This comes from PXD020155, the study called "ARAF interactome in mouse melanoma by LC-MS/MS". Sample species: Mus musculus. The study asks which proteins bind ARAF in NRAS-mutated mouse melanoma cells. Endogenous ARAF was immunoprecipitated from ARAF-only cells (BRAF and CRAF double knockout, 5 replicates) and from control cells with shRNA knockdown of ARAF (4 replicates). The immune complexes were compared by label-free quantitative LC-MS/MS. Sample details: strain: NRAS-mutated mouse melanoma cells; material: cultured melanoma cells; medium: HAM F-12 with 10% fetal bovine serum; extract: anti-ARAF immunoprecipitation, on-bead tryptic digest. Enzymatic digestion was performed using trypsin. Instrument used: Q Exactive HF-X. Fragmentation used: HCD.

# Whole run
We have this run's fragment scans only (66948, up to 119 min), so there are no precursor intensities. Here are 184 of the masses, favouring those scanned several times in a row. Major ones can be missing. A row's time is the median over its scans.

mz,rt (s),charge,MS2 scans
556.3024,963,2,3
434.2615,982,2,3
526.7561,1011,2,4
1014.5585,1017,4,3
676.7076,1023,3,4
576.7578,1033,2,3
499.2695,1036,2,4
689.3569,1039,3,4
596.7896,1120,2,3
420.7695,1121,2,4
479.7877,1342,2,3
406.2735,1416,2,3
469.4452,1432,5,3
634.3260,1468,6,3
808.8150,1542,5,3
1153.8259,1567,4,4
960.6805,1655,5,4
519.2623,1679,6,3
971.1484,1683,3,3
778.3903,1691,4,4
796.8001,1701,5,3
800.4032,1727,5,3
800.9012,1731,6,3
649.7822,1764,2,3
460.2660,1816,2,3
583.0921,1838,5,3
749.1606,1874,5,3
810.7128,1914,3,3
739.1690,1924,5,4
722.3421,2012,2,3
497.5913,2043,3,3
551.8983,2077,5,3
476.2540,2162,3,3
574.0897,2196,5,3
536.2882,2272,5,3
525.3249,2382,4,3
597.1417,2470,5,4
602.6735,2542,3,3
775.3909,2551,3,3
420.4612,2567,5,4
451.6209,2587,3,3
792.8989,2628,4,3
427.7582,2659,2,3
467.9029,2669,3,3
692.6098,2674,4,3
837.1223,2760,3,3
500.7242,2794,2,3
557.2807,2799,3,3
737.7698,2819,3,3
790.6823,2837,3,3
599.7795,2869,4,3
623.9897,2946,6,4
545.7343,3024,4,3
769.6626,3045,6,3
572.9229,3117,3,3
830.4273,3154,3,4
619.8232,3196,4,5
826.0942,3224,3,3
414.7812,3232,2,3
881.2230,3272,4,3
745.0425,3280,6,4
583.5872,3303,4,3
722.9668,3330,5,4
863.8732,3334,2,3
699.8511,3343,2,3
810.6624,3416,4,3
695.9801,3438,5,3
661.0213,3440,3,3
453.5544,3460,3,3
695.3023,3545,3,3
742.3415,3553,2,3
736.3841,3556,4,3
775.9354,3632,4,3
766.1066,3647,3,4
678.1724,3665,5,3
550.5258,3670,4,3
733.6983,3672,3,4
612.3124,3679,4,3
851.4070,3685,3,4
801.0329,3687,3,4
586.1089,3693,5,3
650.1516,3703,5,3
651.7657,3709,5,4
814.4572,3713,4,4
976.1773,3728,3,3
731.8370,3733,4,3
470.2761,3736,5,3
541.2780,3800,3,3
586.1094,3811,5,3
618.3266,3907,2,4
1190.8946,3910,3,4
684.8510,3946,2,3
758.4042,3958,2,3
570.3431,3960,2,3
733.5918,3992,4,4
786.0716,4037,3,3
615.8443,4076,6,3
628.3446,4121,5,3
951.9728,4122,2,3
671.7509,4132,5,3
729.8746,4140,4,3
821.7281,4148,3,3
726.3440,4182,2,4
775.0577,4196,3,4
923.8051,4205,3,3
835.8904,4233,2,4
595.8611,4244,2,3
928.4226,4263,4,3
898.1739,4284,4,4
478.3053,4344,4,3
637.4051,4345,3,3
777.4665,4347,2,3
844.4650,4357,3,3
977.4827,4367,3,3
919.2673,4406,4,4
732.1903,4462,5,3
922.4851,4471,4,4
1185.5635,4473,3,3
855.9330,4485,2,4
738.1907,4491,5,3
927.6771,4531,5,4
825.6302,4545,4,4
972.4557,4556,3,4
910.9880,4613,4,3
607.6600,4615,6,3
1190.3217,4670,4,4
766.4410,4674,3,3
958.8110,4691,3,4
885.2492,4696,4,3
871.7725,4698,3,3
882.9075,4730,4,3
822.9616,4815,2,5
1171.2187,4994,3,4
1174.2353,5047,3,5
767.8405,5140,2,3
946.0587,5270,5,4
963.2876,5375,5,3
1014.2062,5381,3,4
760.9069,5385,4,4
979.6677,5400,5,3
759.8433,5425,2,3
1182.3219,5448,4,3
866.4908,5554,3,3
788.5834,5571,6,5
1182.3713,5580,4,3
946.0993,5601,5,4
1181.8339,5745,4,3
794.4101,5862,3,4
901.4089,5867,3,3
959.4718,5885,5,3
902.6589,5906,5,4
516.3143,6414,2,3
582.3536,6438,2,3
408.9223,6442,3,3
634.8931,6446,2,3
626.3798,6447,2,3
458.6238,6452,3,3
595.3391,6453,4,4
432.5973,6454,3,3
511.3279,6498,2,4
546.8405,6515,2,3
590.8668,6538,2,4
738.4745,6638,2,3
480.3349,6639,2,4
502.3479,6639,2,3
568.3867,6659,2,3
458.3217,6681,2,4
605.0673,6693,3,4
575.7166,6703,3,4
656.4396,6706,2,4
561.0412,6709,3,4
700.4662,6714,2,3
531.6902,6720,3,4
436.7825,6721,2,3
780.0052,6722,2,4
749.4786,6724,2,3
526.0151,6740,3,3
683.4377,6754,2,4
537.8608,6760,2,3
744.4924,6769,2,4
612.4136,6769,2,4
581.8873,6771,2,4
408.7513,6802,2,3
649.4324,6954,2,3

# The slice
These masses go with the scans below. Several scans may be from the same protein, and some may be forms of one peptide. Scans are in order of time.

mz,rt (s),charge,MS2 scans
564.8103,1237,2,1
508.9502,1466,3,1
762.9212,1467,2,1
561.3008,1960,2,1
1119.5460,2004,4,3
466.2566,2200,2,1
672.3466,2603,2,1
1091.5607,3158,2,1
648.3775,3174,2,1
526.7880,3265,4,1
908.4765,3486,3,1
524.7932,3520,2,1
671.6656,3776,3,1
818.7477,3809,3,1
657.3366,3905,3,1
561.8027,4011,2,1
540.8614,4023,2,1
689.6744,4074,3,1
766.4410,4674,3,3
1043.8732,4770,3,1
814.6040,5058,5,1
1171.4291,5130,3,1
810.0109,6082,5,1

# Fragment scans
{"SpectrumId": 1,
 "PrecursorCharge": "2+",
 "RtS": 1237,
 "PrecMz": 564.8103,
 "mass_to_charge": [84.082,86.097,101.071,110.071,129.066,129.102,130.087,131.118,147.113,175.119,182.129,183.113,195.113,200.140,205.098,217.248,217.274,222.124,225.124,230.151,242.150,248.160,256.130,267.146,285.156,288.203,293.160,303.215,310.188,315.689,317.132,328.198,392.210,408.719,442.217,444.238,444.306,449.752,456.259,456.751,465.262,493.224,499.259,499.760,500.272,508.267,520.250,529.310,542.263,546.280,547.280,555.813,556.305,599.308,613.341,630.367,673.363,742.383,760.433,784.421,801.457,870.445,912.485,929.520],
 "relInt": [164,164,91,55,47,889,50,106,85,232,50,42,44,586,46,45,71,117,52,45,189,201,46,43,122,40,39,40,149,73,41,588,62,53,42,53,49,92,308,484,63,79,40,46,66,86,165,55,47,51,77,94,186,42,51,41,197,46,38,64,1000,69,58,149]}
Annotation: 175.12 (y1 +R), 288.20 (y2 +I), 444.31 (y3 +R), 630.37 (y5 +GE), 315.69 (y5(2+)), 444.24 (y7(2+) +QE), 508.27 (y8(2+) +Q), 242.15 (b2 +LQ), 499.26 (b4 +QE), 613.34 (y5-17), 742.38 (y6-17), 870.45 (y7-17), 499.76 (y8-17(2+)), 225.12 (b2-17), 555.81 (prec-18(2+)), 556.31 (prec-17(2+)), 86.10 (Imm-L/I), 101.07 (Imm-Q)
Leading candidate: LQQEGERIR
Probability correct: 0.99
Protein: Transcription initiation factor TFIID subunit 6 (Taf6, Q62311)

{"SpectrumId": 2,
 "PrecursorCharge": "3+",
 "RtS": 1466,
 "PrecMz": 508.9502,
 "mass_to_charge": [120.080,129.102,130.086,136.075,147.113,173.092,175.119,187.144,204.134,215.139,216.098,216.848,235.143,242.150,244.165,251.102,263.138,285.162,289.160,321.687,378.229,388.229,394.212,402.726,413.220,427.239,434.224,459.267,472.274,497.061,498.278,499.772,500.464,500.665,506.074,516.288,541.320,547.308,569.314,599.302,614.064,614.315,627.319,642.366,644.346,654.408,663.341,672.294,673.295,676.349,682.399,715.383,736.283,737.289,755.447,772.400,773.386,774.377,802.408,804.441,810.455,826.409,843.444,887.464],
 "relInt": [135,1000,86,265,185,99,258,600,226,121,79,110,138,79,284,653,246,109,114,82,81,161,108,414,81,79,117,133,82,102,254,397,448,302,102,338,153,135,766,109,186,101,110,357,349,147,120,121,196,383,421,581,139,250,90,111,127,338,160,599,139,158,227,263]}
Annotation: 175.12 (y1 +R), 289.16 (y2 +N), 388.23 (y3 +V), 516.29 (y4 +Q), 644.35 (y5 +Q), 715.38 (y6 +A), 843.44 (y7 +Q), 427.24 (b4), 498.28 (b5 +A), 569.31 (b6 +A), 285.16 (b6(2+)), 682.40 (b7 +L), 810.46 (b8 +Q), 627.32 (y5-17), 826.41 (y7-17), 541.32 (a6)
Leading candidate: ARAQAALQAQQVNR
Probability correct: 0.99
Protein: Transcription initiation factor TFIID subunit 6 (Taf6, Q62311)
Likely also present: TLKEITEGK (2+, m/z 509.79): 147.11 (y1), 204.13 (y2), 215.14 (b2), 434.22 (y4), 472.27 (b4), 547.31 (y5), 676.35 (y6), 804.44 (y7)

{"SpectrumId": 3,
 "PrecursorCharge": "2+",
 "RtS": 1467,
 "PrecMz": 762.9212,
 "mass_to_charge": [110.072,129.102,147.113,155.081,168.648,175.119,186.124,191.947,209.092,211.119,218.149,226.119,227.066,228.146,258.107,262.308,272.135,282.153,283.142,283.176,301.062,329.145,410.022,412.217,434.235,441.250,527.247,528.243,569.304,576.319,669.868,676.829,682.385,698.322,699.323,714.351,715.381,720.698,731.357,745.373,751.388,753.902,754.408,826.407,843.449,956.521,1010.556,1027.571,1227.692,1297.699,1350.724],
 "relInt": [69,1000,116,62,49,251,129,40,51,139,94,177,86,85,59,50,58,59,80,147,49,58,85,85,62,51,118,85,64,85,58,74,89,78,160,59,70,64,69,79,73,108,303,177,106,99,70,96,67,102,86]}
The same neutral mass as scan 2, in a different charge state and at about the same time. Recurring here: that scan's y1, y6 and y7.
Annotation: 175.12 (y1 +R), 715.38 (y6), 843.45 (y7 +Q), 956.52 (y8 +L), 1027.57 (y9 +A), 1297.70 (y12 +AQA), 228.15 (b2 +AR), 441.25 (b9(2+)), 569.30 (b11(2+) +QQ), 1350.72 (b13 +VN), 272.14 (y2-17), 826.41 (y7-17), 1010.56 (y9-17), 211.12 (b2-17), 282.15 (b3-17), 753.90 (prec-18(2+)), 754.41 (prec-17(2+))
Leading candidate: ARAQAALQAQQVNR
Probability correct: 0.99
Protein: Transcription initiation factor TFIID subunit 6 (Taf6, Q62311)

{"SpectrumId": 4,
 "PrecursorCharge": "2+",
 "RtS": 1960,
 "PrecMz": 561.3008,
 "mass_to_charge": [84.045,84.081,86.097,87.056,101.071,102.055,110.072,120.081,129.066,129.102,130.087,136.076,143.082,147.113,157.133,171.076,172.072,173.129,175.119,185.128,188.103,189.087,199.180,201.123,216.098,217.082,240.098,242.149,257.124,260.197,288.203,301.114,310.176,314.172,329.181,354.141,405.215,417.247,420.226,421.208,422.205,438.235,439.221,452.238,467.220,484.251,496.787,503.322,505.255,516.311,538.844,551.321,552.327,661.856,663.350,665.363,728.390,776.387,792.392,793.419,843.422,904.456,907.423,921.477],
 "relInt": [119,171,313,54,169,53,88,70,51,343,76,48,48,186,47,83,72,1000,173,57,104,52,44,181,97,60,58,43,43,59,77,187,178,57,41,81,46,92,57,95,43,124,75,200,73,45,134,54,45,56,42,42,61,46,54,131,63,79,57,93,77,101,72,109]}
Annotation: 147.11 (y1 +K), 310.18 (y2 +Y), 438.24 (y3 +Q), 551.32 (y4 +I), 665.36 (y5 +N), 793.42 (y6 +Q), 921.48 (y7 +Q), 201.12 (b2 +SI), 329.18 (b3 +Q), 129.10 (y1-18), 130.09 (y1-17), 420.23 (y3-18), 421.21 (y3-17), 776.39 (y6-17), 904.46 (y7-17), 173.13 (a2), 242.15 (int(IQ)), 257.12 (int(QQ)), 405.22 (int(IQY)), 484.25 (int(IQQN)), 84.05 (Imm-Q-17), 84.08 (Imm-K-17), 86.10 (Imm-L/I), 87.06 (Imm-N), 101.07 (Imm-Q), 136.08 (Imm-Y)
Leading candidate: SIQQNIQYK
Probability correct: 0.99
Protein: Nuclear receptor subfamily 1 group D member 1 (Nr1d1, Q3UV55) (or a close relative)
Likely also present: NTDEM(+15.99)VELR (2+, m/z 561.76): 175.12 (y1), 216.10 (b2), 288.20 (y2), 417.25 (y3), 516.31 (y4), 663.35 (y5), 792.39 (y6), 907.42 (y7)

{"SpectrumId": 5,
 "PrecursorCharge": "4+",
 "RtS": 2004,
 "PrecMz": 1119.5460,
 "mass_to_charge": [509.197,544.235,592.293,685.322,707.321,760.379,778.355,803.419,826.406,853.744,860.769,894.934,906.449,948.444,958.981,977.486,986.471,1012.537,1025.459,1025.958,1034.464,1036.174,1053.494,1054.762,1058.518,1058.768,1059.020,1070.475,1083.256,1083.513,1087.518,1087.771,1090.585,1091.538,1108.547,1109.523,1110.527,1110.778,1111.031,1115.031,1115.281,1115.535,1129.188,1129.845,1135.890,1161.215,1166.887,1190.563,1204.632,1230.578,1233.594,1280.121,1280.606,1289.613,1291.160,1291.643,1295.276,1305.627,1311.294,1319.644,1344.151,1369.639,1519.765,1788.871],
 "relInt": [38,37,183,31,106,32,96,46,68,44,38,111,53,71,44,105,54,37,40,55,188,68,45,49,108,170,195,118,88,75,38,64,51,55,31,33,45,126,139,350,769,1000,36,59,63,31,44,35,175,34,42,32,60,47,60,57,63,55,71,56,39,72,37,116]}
Annotation: no assignments
Leading candidate: no peptide assigned

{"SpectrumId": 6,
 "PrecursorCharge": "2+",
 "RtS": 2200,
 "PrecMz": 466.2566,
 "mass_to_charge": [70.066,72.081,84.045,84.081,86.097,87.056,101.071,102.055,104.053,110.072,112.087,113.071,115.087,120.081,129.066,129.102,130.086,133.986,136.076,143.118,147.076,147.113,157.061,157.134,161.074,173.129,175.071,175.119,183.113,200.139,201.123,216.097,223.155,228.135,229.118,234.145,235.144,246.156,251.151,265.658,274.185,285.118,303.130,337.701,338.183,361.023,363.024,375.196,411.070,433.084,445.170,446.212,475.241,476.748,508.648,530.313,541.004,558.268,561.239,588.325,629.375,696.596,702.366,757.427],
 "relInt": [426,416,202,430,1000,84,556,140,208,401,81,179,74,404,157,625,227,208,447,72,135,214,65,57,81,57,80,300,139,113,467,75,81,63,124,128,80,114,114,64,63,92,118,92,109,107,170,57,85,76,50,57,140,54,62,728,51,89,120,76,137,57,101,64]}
Annotation: 175.12 (y1 +R), 246.16 (y2 +A), 216.10 (b2 +QS), 303.13 (b3 +S), 285.12 (b3-18), 101.07 (a1), 72.08 (Imm-V), 84.05 (Imm-Q-17), 112.09 (Imm-R-17)
Leading candidate: QSSRQVAR
Probability correct: 0.30
Protein: Isoform 3 of Zinc finger protein 64 (Zfp64, Q99KE8-3) (or a close relative), if the peptide is right

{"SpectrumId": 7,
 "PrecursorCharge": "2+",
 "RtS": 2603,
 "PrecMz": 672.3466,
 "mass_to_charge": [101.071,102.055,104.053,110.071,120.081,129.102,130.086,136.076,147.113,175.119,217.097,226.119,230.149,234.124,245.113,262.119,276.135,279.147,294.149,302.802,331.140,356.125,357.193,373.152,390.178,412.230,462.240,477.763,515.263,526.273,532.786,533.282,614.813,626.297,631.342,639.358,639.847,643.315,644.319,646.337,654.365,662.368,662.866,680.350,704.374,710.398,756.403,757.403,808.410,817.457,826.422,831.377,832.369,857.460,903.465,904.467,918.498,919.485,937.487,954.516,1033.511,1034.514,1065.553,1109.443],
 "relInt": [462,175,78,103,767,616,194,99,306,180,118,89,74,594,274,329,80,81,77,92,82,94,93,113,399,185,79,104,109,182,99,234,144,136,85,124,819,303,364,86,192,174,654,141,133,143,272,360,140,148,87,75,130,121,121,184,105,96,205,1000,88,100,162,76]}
Annotation: 147.11 (y1 +K), 412.23 (y3 +HQ), 526.27 (y4 +N), 639.36 (y5 +L), 710.40 (y6 +A), 857.46 (y7 +F), 954.52 (y8 +P), 477.76 (y8(2+)), 262.12 (b2 +NF), 390.18 (b3 +Q), 129.10 (y1-18), 130.09 (y1-17), 937.49 (y8-17), 1065.55 (y9-17), 533.28 (y9-17(2+)), 373.15 (b3-17), 234.12 (a2), 680.35 (int(PFALNH)), 101.07 (Imm-Q), 110.07 (Imm-H), 120.08 (Imm-F)
Leading candidate: NFQPFALNHQK
Probability correct: 0.99
Protein: E3 ubiquitin-protein ligase RMND5A (Rmnd5a, Q80YQ8)

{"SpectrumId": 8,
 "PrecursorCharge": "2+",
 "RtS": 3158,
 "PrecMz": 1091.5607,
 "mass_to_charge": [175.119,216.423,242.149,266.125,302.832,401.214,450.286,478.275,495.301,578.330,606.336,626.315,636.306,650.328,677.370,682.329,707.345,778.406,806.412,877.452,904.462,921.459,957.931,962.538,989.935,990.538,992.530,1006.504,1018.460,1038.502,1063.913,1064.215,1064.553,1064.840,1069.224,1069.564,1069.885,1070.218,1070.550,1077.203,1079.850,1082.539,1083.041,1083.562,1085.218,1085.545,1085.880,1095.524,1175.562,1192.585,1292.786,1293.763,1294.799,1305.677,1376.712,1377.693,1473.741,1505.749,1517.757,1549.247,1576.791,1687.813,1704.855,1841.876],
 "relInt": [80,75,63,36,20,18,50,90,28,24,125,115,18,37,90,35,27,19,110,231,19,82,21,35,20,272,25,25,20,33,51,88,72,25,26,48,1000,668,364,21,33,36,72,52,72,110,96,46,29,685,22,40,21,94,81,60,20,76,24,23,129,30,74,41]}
Annotation: 175.12 (y1 +R), 626.32 (y4 +QWH), 1038.50 (y8), 1095.52 (y9 +G), 1192.59 (y10 +P), 1305.68 (y11 +L), 1376.71 (y12 +A), 1505.75 (y13 +E), 1576.79 (y14 +A), 1704.86 (y15 +Q), 1841.88 (y16 +H), 921.46 (y16(2+)), 1006.50 (y18(2+) +AV), 242.15 (b3 +AVA), 478.28 (b5 +VH), 606.34 (b6 +Q), 677.37 (b7 +A), 806.41 (b8 +E), 877.45 (b9 +A), 990.54 (b10 +L), 1175.56 (y10-17), 1687.81 (y15-17), 1069.56 (b11-18), 1070.55 (b11-17), 962.54 (a10), 1082.54 (prec-18(2+)), 1083.04 (prec-17(2+)), 266.13 (int(HQ))
Leading candidate: AVAVHQAEALPGPSLDQWHR
Probability correct: 0.99
Protein: ADP-ribosylation factor-like protein 6-interacting protein 4 (Arl6ip4, Q9JM93)

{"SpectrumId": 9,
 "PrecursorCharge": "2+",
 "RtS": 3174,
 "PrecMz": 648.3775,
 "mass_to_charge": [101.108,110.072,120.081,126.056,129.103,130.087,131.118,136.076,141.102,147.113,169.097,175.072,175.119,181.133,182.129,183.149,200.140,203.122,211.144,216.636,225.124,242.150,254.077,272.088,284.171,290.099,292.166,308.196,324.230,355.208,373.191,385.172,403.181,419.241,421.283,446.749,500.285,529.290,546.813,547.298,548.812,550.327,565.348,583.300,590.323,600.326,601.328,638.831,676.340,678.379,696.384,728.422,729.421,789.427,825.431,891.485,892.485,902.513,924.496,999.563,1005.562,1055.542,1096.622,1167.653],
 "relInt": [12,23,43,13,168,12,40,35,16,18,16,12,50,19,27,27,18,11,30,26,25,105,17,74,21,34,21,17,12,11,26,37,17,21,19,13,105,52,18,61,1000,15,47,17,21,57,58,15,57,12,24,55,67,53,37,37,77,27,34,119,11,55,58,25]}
Annotation: 175.12 (y1 +R), 419.24 (y3 +PF), 547.30 (y5 +GA), 676.34 (y6 +E), 789.43 (y7 +L), 902.51 (y8 +L), 999.56 (y9 +P), 500.29 (y9(2+)), 1096.62 (y10 +P), 548.81 (y10(2+)), 1167.65 (y11 +A), 200.14 (b2 +KA), 182.13 (b2-18), 101.11 (a1), 141.10 (int(AP-28)), 169.10 (int(AP)), 183.15 (int(PL-28)), 211.14 (int(PL)), 308.20 (int(PPL)), 324.23 (int(PLL)), 421.28 (int(PPLL)), 550.33 (int(PPLLE)), 120.08 (Imm-F)
Leading candidate: KAPPLLEGAPFR
Probability correct: 0.99
Protein: Transcription initiation factor TFIID subunit 6 (Taf6, Q62311)
Likely also present: DSSLYKAPWAR (2+, m/z 647.33): 290.10 (b3), 403.18 (b4), 529.29 (y4), 600.33 (y5), 728.42 (y6), 891.49 (y7)

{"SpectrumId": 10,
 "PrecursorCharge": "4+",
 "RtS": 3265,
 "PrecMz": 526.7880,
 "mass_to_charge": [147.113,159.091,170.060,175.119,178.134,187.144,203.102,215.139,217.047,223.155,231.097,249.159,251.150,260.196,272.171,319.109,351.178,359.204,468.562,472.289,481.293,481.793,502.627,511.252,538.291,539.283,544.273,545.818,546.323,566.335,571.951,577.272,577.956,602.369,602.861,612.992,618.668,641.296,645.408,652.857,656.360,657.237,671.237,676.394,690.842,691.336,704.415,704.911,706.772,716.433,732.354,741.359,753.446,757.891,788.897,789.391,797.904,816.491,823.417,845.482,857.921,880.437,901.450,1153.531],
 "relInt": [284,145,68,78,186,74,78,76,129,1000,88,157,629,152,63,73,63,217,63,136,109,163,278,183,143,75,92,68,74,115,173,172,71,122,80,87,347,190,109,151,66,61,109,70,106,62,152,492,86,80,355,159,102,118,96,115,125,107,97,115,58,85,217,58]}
Annotation: 147.11 (y1 +K), 260.20 (y2 +L), 187.14 (y3(2+) +L), 618.67 (y16(3+)), 656.36 (y17(3+) +I), 251.15 (b2 +HI), 823.42 (b7), 468.56 (b12(3+)), 511.25 (b13(3+) +Q), 544.27 (b14(3+) +V), 577.96 (b15(3+) +T), 857.92 (b15-17(2+)), 223.16 (a2)
Leading candidate: HIPGFRDLSQHDQVTLLK
Probability correct: 0.99
Protein: Nuclear receptor subfamily 1 group D member 1 (Nr1d1, Q3UV55)

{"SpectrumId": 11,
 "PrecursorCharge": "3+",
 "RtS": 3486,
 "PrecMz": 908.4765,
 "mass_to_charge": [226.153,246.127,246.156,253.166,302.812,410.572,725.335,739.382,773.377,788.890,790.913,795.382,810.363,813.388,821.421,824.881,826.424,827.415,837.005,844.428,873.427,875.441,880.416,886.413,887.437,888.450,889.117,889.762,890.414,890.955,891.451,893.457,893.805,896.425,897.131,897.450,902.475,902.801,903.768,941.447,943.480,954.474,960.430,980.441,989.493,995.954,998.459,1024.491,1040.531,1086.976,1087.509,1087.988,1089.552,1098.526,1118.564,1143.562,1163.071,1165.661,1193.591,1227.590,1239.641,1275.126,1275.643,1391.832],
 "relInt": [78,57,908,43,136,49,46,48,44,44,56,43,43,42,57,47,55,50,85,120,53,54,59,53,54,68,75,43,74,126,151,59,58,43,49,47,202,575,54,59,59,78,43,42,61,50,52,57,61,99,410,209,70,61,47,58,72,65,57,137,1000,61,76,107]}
Annotation: 246.16 (y2 +AR), 773.38 (y7), 943.48 (y9 +GL), 1143.56 (y11 +AE), 989.49 (y19(2+)), 1089.55 (y21(2+) +SL), 1163.07 (y22(2+) +F), 1227.59 (y23(2+) +E), 790.91 (b14(2+)), 826.42 (b15(2+) +A), 890.96 (b16(2+) +E), 1239.64 (b23(2+)), 1275.13 (b24(2+) +A), 888.45 (y16-17(2+)), 253.17 (b2-17), 902.48 (prec-18(3+)), 902.80 (prec-17(3+)), 891.45 (b16(2+)+i)
Leading candidate: IREFSLAGGIWHGRAEGLQVGQDAR
Probability correct: 0.90
Protein: Isoform 2 of Ataxin-2-like protein (Atxn2l, Q7TQH0-2) (or a close relative)

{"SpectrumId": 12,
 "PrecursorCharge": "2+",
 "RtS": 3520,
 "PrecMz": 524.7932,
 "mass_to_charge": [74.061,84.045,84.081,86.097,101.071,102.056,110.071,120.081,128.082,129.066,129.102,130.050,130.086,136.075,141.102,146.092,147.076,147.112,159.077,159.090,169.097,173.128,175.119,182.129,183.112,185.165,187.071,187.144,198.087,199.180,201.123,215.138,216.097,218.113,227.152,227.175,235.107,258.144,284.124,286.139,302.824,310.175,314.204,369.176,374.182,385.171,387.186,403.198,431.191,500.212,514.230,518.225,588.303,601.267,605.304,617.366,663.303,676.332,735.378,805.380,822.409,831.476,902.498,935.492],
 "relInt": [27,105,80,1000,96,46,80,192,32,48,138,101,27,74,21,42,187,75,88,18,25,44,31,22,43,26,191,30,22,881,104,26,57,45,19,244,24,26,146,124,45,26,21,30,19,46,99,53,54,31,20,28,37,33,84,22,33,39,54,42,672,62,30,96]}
Annotation: 147.08 (y1 +Q), 218.11 (y2 +A), 588.30 (y5 +RVD), 735.38 (y6 +F), 822.41 (y7 +S), 935.49 (y8 +L), 227.18 (b2 +LL), 314.20 (b3 +S), 617.37 (b5 +FR), 831.48 (b7 +VD), 902.50 (b8 +A), 129.07 (y1-18), 130.05 (y1-17), 805.38 (y7-17), 403.20 (y7-17(2+)), 199.18 (a2), 159.08 (int(DA-28)), 173.13 (int(LS-28)), 183.11 (int(LS-18)), 187.07 (int(DA)), 201.12 (int(LS)), 235.11 (int(SF)), 286.14 (int(VDA)), 84.05 (Imm-Q-17), 86.10 (Imm-L/I), 101.07 (Imm-Q), 120.08 (Imm-F)
Leading candidate: LLSFRVDAQ
Probability correct: 0.99
Protein: Nuclear receptor subfamily 1 group D member 1 (Nr1d1, Q3UV55)

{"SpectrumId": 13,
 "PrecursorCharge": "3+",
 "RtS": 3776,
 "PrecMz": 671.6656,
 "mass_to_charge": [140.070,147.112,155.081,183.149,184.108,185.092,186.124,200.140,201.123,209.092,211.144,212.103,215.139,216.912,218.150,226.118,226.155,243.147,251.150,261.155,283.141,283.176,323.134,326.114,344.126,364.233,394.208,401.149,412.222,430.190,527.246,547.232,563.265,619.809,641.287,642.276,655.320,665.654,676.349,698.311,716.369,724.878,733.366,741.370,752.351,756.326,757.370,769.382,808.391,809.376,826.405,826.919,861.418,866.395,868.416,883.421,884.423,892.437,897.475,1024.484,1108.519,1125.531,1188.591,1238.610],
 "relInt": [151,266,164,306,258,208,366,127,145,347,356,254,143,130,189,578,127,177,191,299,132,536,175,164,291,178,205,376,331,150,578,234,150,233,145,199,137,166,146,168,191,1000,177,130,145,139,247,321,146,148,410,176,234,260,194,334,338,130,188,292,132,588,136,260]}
Annotation: 147.11 (y1 +K), 261.16 (y2 +N), 733.37 (y6), 861.42 (y7 +Q), 1024.48 (y8 +Y), 1125.53 (y9 +T), 563.27 (y9(2+)), 1238.61 (y10 +L), 619.81 (y10(2+)), 676.35 (y11(2+) +L), 724.88 (y12(2+) +P), 826.92 (y14(2+) +GF), 892.44 (y15(2+) +M), 243.15 (y2-18), 1108.52 (y9-17), 716.37 (y12-17(2+)), 883.42 (y15-18(2+)), 212.10 (b2-18), 344.13 (b3-17), 401.15 (b4-17), 547.23 (b5-18), 757.37 (b7-18), 868.42 (b15-17(2+)), 665.65 (prec-18(3+)), 183.15 (int(PL-28)), 211.14 (int(PL)), 215.14 (int(LT))
Leading candidate: QTMGFPLLTYQNRSDNK
Probability correct: 0.99
Protein: DNA-directed RNA polymerase I subunit RPA2 (Polr1b, P70700)

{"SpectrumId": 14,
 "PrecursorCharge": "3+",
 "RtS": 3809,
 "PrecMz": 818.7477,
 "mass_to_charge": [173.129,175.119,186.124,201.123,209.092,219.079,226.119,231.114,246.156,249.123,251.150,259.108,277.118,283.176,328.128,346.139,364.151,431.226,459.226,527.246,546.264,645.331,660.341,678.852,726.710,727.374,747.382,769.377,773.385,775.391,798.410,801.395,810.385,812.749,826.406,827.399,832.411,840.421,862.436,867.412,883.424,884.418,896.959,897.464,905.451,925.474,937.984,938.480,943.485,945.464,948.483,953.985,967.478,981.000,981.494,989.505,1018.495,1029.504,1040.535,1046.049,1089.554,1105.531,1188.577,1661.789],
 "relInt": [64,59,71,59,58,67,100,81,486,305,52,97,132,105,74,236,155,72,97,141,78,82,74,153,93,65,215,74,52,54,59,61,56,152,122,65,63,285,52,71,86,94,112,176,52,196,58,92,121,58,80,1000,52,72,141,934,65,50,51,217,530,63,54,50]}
Compared with scan 11, the neutral mass is about 269.19 Da lighter. Recurring here: scan 11's y2, y7, y9, y19(2+) and y21(2+).
Annotation: 175.12 (y1 +R), 246.16 (y2 +A), 546.26 (y5 +GQD), 645.33 (y6 +V), 773.39 (y7 +Q), 943.49 (y9 +GL), 678.85 (y13(2+)), 747.38 (y14(2+) +H), 840.42 (y15(2+) +W), 896.96 (y16(2+) +I), 925.47 (y17(2+) +G), 953.99 (y18(2+) +G), 989.51 (y19(2+) +A), 1046.05 (y20(2+) +L), 1089.55 (y21(2+) +S), 726.71 (y21(3+)), 277.12 (b2 +EF), 364.15 (b3 +S), 775.39 (b8), 905.45 (b17(2+)), 945.46 (y18-17(2+)), 981.00 (y19-17(2+)), 259.11 (b2-18), 346.14 (b3-18), 459.23 (b4-18), 832.41 (b16-18(2+)), 249.12 (a2), 812.75 (prec-18(3+)), 173.13 (int(SL-28)), 201.12 (int(SL)), 897.46 (y16(2+)+i), 981.49 (y19-17(2+)+i)
Leading candidate: EFSLAGGIWHGRAEGLQVGQDAR
Probability correct: 0.99
Protein: Isoform 2 of Ataxin-2-like protein (Atxn2l, Q7TQH0-2) (or a close relative)

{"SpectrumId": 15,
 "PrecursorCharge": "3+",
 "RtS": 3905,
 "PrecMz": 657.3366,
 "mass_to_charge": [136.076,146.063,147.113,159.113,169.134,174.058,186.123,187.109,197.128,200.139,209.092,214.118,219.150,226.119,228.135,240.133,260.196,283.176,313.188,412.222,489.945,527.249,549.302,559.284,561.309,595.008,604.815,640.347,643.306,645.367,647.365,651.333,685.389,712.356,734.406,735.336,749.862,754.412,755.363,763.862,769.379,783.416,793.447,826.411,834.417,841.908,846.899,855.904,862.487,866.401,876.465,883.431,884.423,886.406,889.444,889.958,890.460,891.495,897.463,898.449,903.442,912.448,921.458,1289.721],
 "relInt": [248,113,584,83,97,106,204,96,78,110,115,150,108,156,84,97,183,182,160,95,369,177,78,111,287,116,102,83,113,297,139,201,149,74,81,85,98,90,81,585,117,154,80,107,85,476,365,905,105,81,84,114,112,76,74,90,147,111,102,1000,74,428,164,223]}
Annotation: 147.11 (y1 +K), 260.20 (y2 +L), 685.39 (y7), 734.41 (y13(2+)), 561.31 (y15(3+) +VD), 174.06 (b1 +(+42.01)-M), 643.31 (b10(2+)), 763.86 (b13(2+) +PSG), 855.90 (b15(2+) +PS), 912.45 (b16(2+) +L), 783.42 (y14-17(2+)), 889.96 (y16-18(2+)), 890.46 (y16-17(2+)), 846.90 (b15-18(2+)), 903.44 (b16-18(2+)), 146.06 (a1), 651.33 (prec-18(3+)), 412.22 (int(NLPS))
Leading candidate: (+42.01)-MDVDGRWRNLPSGPSLK
Probability correct: 0.90
Protein: DNA-directed RNA polymerase I subunit RPA2 (Polr1b, P70700)

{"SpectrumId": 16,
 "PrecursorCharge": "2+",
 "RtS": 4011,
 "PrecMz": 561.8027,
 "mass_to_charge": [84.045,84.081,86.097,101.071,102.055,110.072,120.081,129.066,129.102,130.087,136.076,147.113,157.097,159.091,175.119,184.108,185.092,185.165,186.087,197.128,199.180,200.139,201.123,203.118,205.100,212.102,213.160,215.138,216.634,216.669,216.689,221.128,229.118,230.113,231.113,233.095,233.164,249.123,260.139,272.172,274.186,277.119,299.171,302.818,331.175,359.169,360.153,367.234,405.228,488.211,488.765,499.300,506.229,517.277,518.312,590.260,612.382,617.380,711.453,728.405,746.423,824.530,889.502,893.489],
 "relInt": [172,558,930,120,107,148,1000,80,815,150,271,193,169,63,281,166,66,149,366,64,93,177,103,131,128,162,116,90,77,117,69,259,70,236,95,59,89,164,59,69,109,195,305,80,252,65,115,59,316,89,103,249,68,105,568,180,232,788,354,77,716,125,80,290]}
Annotation: 175.12 (y1 +R), 274.19 (y2 +V), 405.23 (y3 +M), 518.31 (y4 +L), 617.38 (y5 +V), 746.42 (y6 +E), 893.49 (y7 +F), 129.07 (b2 +AG), 230.11 (b3 +T), 506.23 (b5 +FE), 488.77 (y8-18(2+)), 517.28 (y9-18(2+)), 212.10 (b3-18), 359.17 (b4-18), 488.21 (b5-18), 101.07 (a2), 185.17 (int(VL-28)), 201.12 (int(EV-28)), 213.16 (int(VL)), 221.13 (int(TF-28)), 229.12 (int(EV)), 231.11 (int(TF-18)), 249.12 (int(TF)), 277.12 (int(FE)), 84.05 (Imm-E-18), 86.10 (Imm-L/I), 102.06 (Imm-E), 120.08 (Imm-F)
Leading candidate: AGTFEVLMVR
Probability correct: 0.99
Protein: Nuclear receptor subfamily 1 group D member 1 (Nr1d1, Q3UV55) (or a close relative)

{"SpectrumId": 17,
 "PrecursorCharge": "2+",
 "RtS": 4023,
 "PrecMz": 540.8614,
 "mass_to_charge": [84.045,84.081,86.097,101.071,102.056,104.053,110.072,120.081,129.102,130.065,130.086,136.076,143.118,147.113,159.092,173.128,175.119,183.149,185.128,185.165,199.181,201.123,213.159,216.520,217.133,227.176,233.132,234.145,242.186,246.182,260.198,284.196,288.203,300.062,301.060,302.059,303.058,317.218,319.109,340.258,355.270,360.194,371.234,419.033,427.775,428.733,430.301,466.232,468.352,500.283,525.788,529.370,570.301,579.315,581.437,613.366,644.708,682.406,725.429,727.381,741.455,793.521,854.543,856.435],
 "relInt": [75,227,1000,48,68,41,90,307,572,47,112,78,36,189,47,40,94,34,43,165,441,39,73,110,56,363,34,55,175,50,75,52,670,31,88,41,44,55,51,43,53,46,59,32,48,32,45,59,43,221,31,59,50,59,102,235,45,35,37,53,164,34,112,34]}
Annotation: 175.12 (y1 +R), 288.20 (y2 +L), 500.28 (y4 +PD), 613.37 (y5 +L), 741.46 (y6 +K), 371.23 (y6(2+)), 854.54 (y7 +L), 427.78 (y7(2+)), 227.18 (b2 +LL), 340.26 (b3 +L), 468.35 (b4 +K), 581.44 (b5 +L), 793.52 (b7 +PD), 199.18 (a2), 242.19 (int(LK)), 355.27 (int(LLK)), 84.08 (Imm-K-17), 86.10 (Imm-L/I)
Leading candidate: LLLKLPDLR
Probability correct: 0.99
Protein: Nuclear receptor subfamily 1 group D member 1 (Nr1d1, Q3UV55) (or a close relative)

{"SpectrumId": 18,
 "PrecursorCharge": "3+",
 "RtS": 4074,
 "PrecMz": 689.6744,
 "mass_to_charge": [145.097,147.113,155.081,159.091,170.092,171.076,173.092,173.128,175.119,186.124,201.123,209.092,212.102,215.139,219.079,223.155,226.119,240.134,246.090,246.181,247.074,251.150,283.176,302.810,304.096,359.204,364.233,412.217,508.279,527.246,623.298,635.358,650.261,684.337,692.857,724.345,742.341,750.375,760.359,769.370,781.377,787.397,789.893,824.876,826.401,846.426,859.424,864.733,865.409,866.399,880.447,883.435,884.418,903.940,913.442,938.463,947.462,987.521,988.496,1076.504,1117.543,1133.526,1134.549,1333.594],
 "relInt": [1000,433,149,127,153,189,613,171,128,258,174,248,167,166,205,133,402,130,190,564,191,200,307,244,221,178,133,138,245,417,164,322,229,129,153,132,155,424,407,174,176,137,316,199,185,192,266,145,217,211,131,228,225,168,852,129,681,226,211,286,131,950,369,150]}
Annotation: 147.11 (y1 +K), 246.18 (y2 +V), 508.28 (y4 +FD), 623.30 (y5 +D), 760.36 (y6 +H), 859.42 (y7 +V), 987.52 (y8 +K), 789.89 (y13(2+)), 846.43 (y14(2+) +L), 903.94 (y15(2+) +D), 947.46 (y16(2+) +S), 173.09 (b2 +TA), 742.34 (y6-18), 781.38 (y13-17(2+)), 938.46 (y16-18(2+)), 155.08 (b2-18), 145.10 (a2)
Leading candidate: TASDLSEDLFKVHDFDVK as its M+1 isotope
Probability correct: 0.99
Protein: RNA polymerase-associated protein RTF1 homolog (Rtf1, A2AQ19)

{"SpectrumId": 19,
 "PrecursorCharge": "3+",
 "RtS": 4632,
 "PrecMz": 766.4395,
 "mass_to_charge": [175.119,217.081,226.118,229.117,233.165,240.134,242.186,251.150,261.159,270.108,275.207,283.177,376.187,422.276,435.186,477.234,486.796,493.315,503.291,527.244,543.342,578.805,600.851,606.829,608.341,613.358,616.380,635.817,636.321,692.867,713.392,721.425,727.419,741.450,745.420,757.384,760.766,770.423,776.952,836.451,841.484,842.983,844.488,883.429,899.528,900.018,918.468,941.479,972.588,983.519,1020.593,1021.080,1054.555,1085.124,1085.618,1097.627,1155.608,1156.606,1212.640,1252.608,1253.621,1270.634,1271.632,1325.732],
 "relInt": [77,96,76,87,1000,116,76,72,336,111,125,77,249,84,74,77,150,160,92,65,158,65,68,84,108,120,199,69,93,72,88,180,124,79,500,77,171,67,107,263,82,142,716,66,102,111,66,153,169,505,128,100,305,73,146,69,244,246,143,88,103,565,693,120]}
Annotation: no assignments
Leading candidate: no peptide assigned
Some peaks fit a peptide that may have been co-isolated: FLDTAFDLDAFKK (2+, m/z 765.90): 261.16 (b2), 275.21 (y2), 376.19 (b3), 422.28 (y3), 477.23 (b4), 493.32 (y4), 608.34 (y5), 721.43 (y6), 836.45 (y7), 983.52 (y8), 1054.56 (y9), 1155.61 (y10), 1270.63 (y11)

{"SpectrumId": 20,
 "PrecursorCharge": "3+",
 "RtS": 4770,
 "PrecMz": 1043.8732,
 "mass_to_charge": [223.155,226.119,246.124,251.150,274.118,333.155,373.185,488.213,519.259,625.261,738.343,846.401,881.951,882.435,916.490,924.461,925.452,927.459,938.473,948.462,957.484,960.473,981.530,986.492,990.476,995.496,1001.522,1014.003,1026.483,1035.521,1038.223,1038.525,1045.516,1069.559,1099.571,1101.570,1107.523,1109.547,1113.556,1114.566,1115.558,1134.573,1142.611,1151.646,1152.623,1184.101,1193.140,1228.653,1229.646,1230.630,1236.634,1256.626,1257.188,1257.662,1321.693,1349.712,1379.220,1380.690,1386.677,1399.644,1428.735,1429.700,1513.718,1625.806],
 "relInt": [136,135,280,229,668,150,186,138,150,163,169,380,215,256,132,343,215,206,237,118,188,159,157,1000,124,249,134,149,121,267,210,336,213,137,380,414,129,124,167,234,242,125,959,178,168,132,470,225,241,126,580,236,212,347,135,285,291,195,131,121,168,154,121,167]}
Annotation: 981.53 (y9), 1151.65 (y11 +GL), 1142.61 (y21(2+)), 1193.14 (y22(2+) +T), 1257.19 (y23(2+) +K), 1321.69 (y24(2+) +E), 1379.22 (y25(2+) +D), 1428.74 (y26(2+) +V), 274.12 (b2 +SW), 373.19 (b3 +V), 488.21 (b4 +D), 846.40 (b7 +EKT), 925.45 (b8-18), 1101.57 (b20-18(2+)), 246.12 (a2)
Leading candidate: SWVDEKTPWTTRYGSIAGLAELGHDVIK
Probability correct: 0.90
Protein: Transcription initiation factor TFIID subunit 6 (Taf6, Q62311)

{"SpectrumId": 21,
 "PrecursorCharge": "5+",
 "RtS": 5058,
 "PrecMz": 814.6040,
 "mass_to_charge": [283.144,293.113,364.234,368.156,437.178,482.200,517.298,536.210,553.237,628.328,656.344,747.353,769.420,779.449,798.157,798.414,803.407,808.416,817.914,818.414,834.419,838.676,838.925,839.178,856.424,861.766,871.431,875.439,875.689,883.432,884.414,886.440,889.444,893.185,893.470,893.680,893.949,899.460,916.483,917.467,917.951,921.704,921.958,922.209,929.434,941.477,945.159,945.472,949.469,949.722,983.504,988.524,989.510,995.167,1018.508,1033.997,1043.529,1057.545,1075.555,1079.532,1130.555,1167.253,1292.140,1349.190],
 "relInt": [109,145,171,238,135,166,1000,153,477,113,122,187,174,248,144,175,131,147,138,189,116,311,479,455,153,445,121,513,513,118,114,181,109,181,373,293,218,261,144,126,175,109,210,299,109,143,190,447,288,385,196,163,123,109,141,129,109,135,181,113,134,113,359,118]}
Annotation: 517.30 (y5), 747.35 (y7 +DD), 875.44 (y8 +K), 988.52 (y9 +L), 1075.56 (y10 +S), 817.91 (y15(2+)), 886.44 (y16(2+) +H), 1079.53 (y19(2+) +EEQ), 1292.14 (y23(2+)), 861.77 (y23(3+)), 899.46 (y24(3+) +L), 945.16 (y25(3+) +H), 1057.55 (y10-18), 941.48 (y17-18(2+)), 368.16 (b3-18), 482.20 (b4-18), 553.24 (b5-18), 364.23 (int(ILH)), 818.41 (y15(2+)+i)
Leading candidate: EQQNAFYEILHLPNLTEEQHNGFIQSLKDDPSVSK
Probability correct: 0.40

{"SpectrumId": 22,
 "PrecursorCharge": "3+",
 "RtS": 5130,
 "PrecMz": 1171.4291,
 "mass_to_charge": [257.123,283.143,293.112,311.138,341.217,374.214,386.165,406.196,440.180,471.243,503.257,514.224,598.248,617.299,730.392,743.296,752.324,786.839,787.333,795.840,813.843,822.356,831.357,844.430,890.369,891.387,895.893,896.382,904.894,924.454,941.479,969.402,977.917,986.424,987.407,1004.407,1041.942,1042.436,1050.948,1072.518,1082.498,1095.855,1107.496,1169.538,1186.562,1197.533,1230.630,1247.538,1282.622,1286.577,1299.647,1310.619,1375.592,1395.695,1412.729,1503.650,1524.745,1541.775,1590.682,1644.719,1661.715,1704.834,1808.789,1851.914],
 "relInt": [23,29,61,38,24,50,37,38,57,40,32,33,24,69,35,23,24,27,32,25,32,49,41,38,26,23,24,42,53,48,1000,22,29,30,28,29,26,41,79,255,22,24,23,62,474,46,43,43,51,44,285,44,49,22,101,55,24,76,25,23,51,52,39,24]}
Annotation: no assignments
Leading candidate: unidentified

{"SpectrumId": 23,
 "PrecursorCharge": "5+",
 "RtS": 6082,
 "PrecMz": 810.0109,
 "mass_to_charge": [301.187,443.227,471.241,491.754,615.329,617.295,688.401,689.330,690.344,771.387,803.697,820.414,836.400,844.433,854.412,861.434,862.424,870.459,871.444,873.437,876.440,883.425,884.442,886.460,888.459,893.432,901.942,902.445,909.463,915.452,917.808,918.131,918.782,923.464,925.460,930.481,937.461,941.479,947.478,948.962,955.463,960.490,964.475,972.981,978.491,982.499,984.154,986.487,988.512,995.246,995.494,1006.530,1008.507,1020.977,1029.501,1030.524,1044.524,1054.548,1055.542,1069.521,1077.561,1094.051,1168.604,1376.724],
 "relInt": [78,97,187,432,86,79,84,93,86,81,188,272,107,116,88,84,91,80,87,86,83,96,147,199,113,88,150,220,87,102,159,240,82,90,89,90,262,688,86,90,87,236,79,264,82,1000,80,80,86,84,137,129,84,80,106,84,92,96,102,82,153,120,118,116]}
Annotation: 443.23 (y7(2+)), 982.50 (y8 +P), 491.75 (y8(2+)), 930.48 (y17(2+)), 1077.56 (b10), 820.41 (b15(2+)), 901.94 (b16(2+) +Y), 937.46 (b17(2+) +A), 972.98 (b18(2+) +A), 1094.05 (b20(2+) +LE), 917.81 (b26(3+)), 1054.55 (b30(3+)), 964.48 (y8-18), 1376.72 (y12-18), 986.49 (y18-17(2+)), 893.43 (b16-17(2+)), 689.33 (int(PPFEFA)), 902.45 (b16(2+)+i)
Leading candidate: AALQDLTRAHVDSFNYAALEGLSHAVQ(+0.98)AIPPFEFAFK
Probability correct: 0.80
Also possible: AALQDLTRAHVDSFNYAALEGLSHAVQAIPPFEFAFK as its M+1 isotope (confidence 0.10)
A deamidated peptide is hard to tell from a heavier isotope of the unmodified one.
Protein: DNA-directed RNA polymerase I subunit RPA2 (Polr1b, P70700)

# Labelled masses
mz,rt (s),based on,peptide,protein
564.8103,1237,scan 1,LQQEGERIR,Taf6
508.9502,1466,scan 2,ARAQAALQAQQVNR,Taf6
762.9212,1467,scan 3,ARAQAALQAQQVNR,Taf6
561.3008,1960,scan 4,SIQQNIQYK,Nr1d1 (or a close relative)
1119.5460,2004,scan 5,no label,-
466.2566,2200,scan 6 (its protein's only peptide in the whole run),QSSRQVAR (only a guess),"Zfp64 (or a close relative), if the peptide is right (rests on one peptide)"
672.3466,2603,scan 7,NFQPFALNHQK,Rmnd5a
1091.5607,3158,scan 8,AVAVHQAEALPGPSLDQWHR,Arl6ip4
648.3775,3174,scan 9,KAPPLLEGAPFR,Taf6
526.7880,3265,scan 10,HIPGFRDLSQHDQVTLLK,Nr1d1
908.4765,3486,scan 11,IREFSLAGGIWHGRAEGLQVGQDAR,Atxn2l (or a close relative)
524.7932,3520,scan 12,LLSFRVDAQ,Nr1d1
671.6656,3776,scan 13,QTMGFPLLTYQNRSDNK,Polr1b
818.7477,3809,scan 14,EFSLAGGIWHGRAEGLQVGQDAR,Atxn2l (or a close relative)
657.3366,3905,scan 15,(+42.01)-MDVDGRWRNLPSGPSLK,Polr1b
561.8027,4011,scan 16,AGTFEVLMVR,Nr1d1 (or a close relative)
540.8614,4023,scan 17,LLLKLPDLR,Nr1d1 (or a close relative)
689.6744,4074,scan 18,TASDLSEDLFKVHDFDVK as its M+1 isotope,Rtf1
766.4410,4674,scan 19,no label,-
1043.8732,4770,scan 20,SWVDEKTPWTTRYGSIAGLAELGHDVIK,Taf6
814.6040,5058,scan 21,EQQNAFYEILHLPNLTEEQHNGFIQSLKDDPSVSK (only a guess),-
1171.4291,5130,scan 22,no label,-
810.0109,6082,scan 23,AALQDLTRAHVDSFNYAALEGLSHAVQ(+0.98)AIPPFEFAFK (uncertain),Polr1b

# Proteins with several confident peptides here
- Scans 1, 2, 3, 9 and 20: 4 peptides of Transcription initiation factor TFIID subunit 6 (Taf6, Q62311). These scans cover residues 196-207, 362-389, 396-404 and 466-479 of its 678 residues.
- Scans 4, 10, 12, 16 and 17: 5 peptides of Nuclear receptor subfamily 1 group D member 1 (Nr1d1, Q3UV55). These scans cover residues 160-168, 457-484, 589-597 and 607-615 of its 615 residues. 3 of the peptides could also come from a close relative.
- Scans 11 and 14: 2 peptides of Isoform 2 of Ataxin-2-like protein (Atxn2l, Q7TQH0-2). These scans cover residues 1045-1069 of its 1074 residues. Each could also come from a close relative.
- Scans 13, 15 and 23: 3 peptides of DNA-directed RNA polymerase I subunit RPA2 (Polr1b, P70700). These scans cover residues 1-17, 33-69 and 694-710 of its 1135 residues.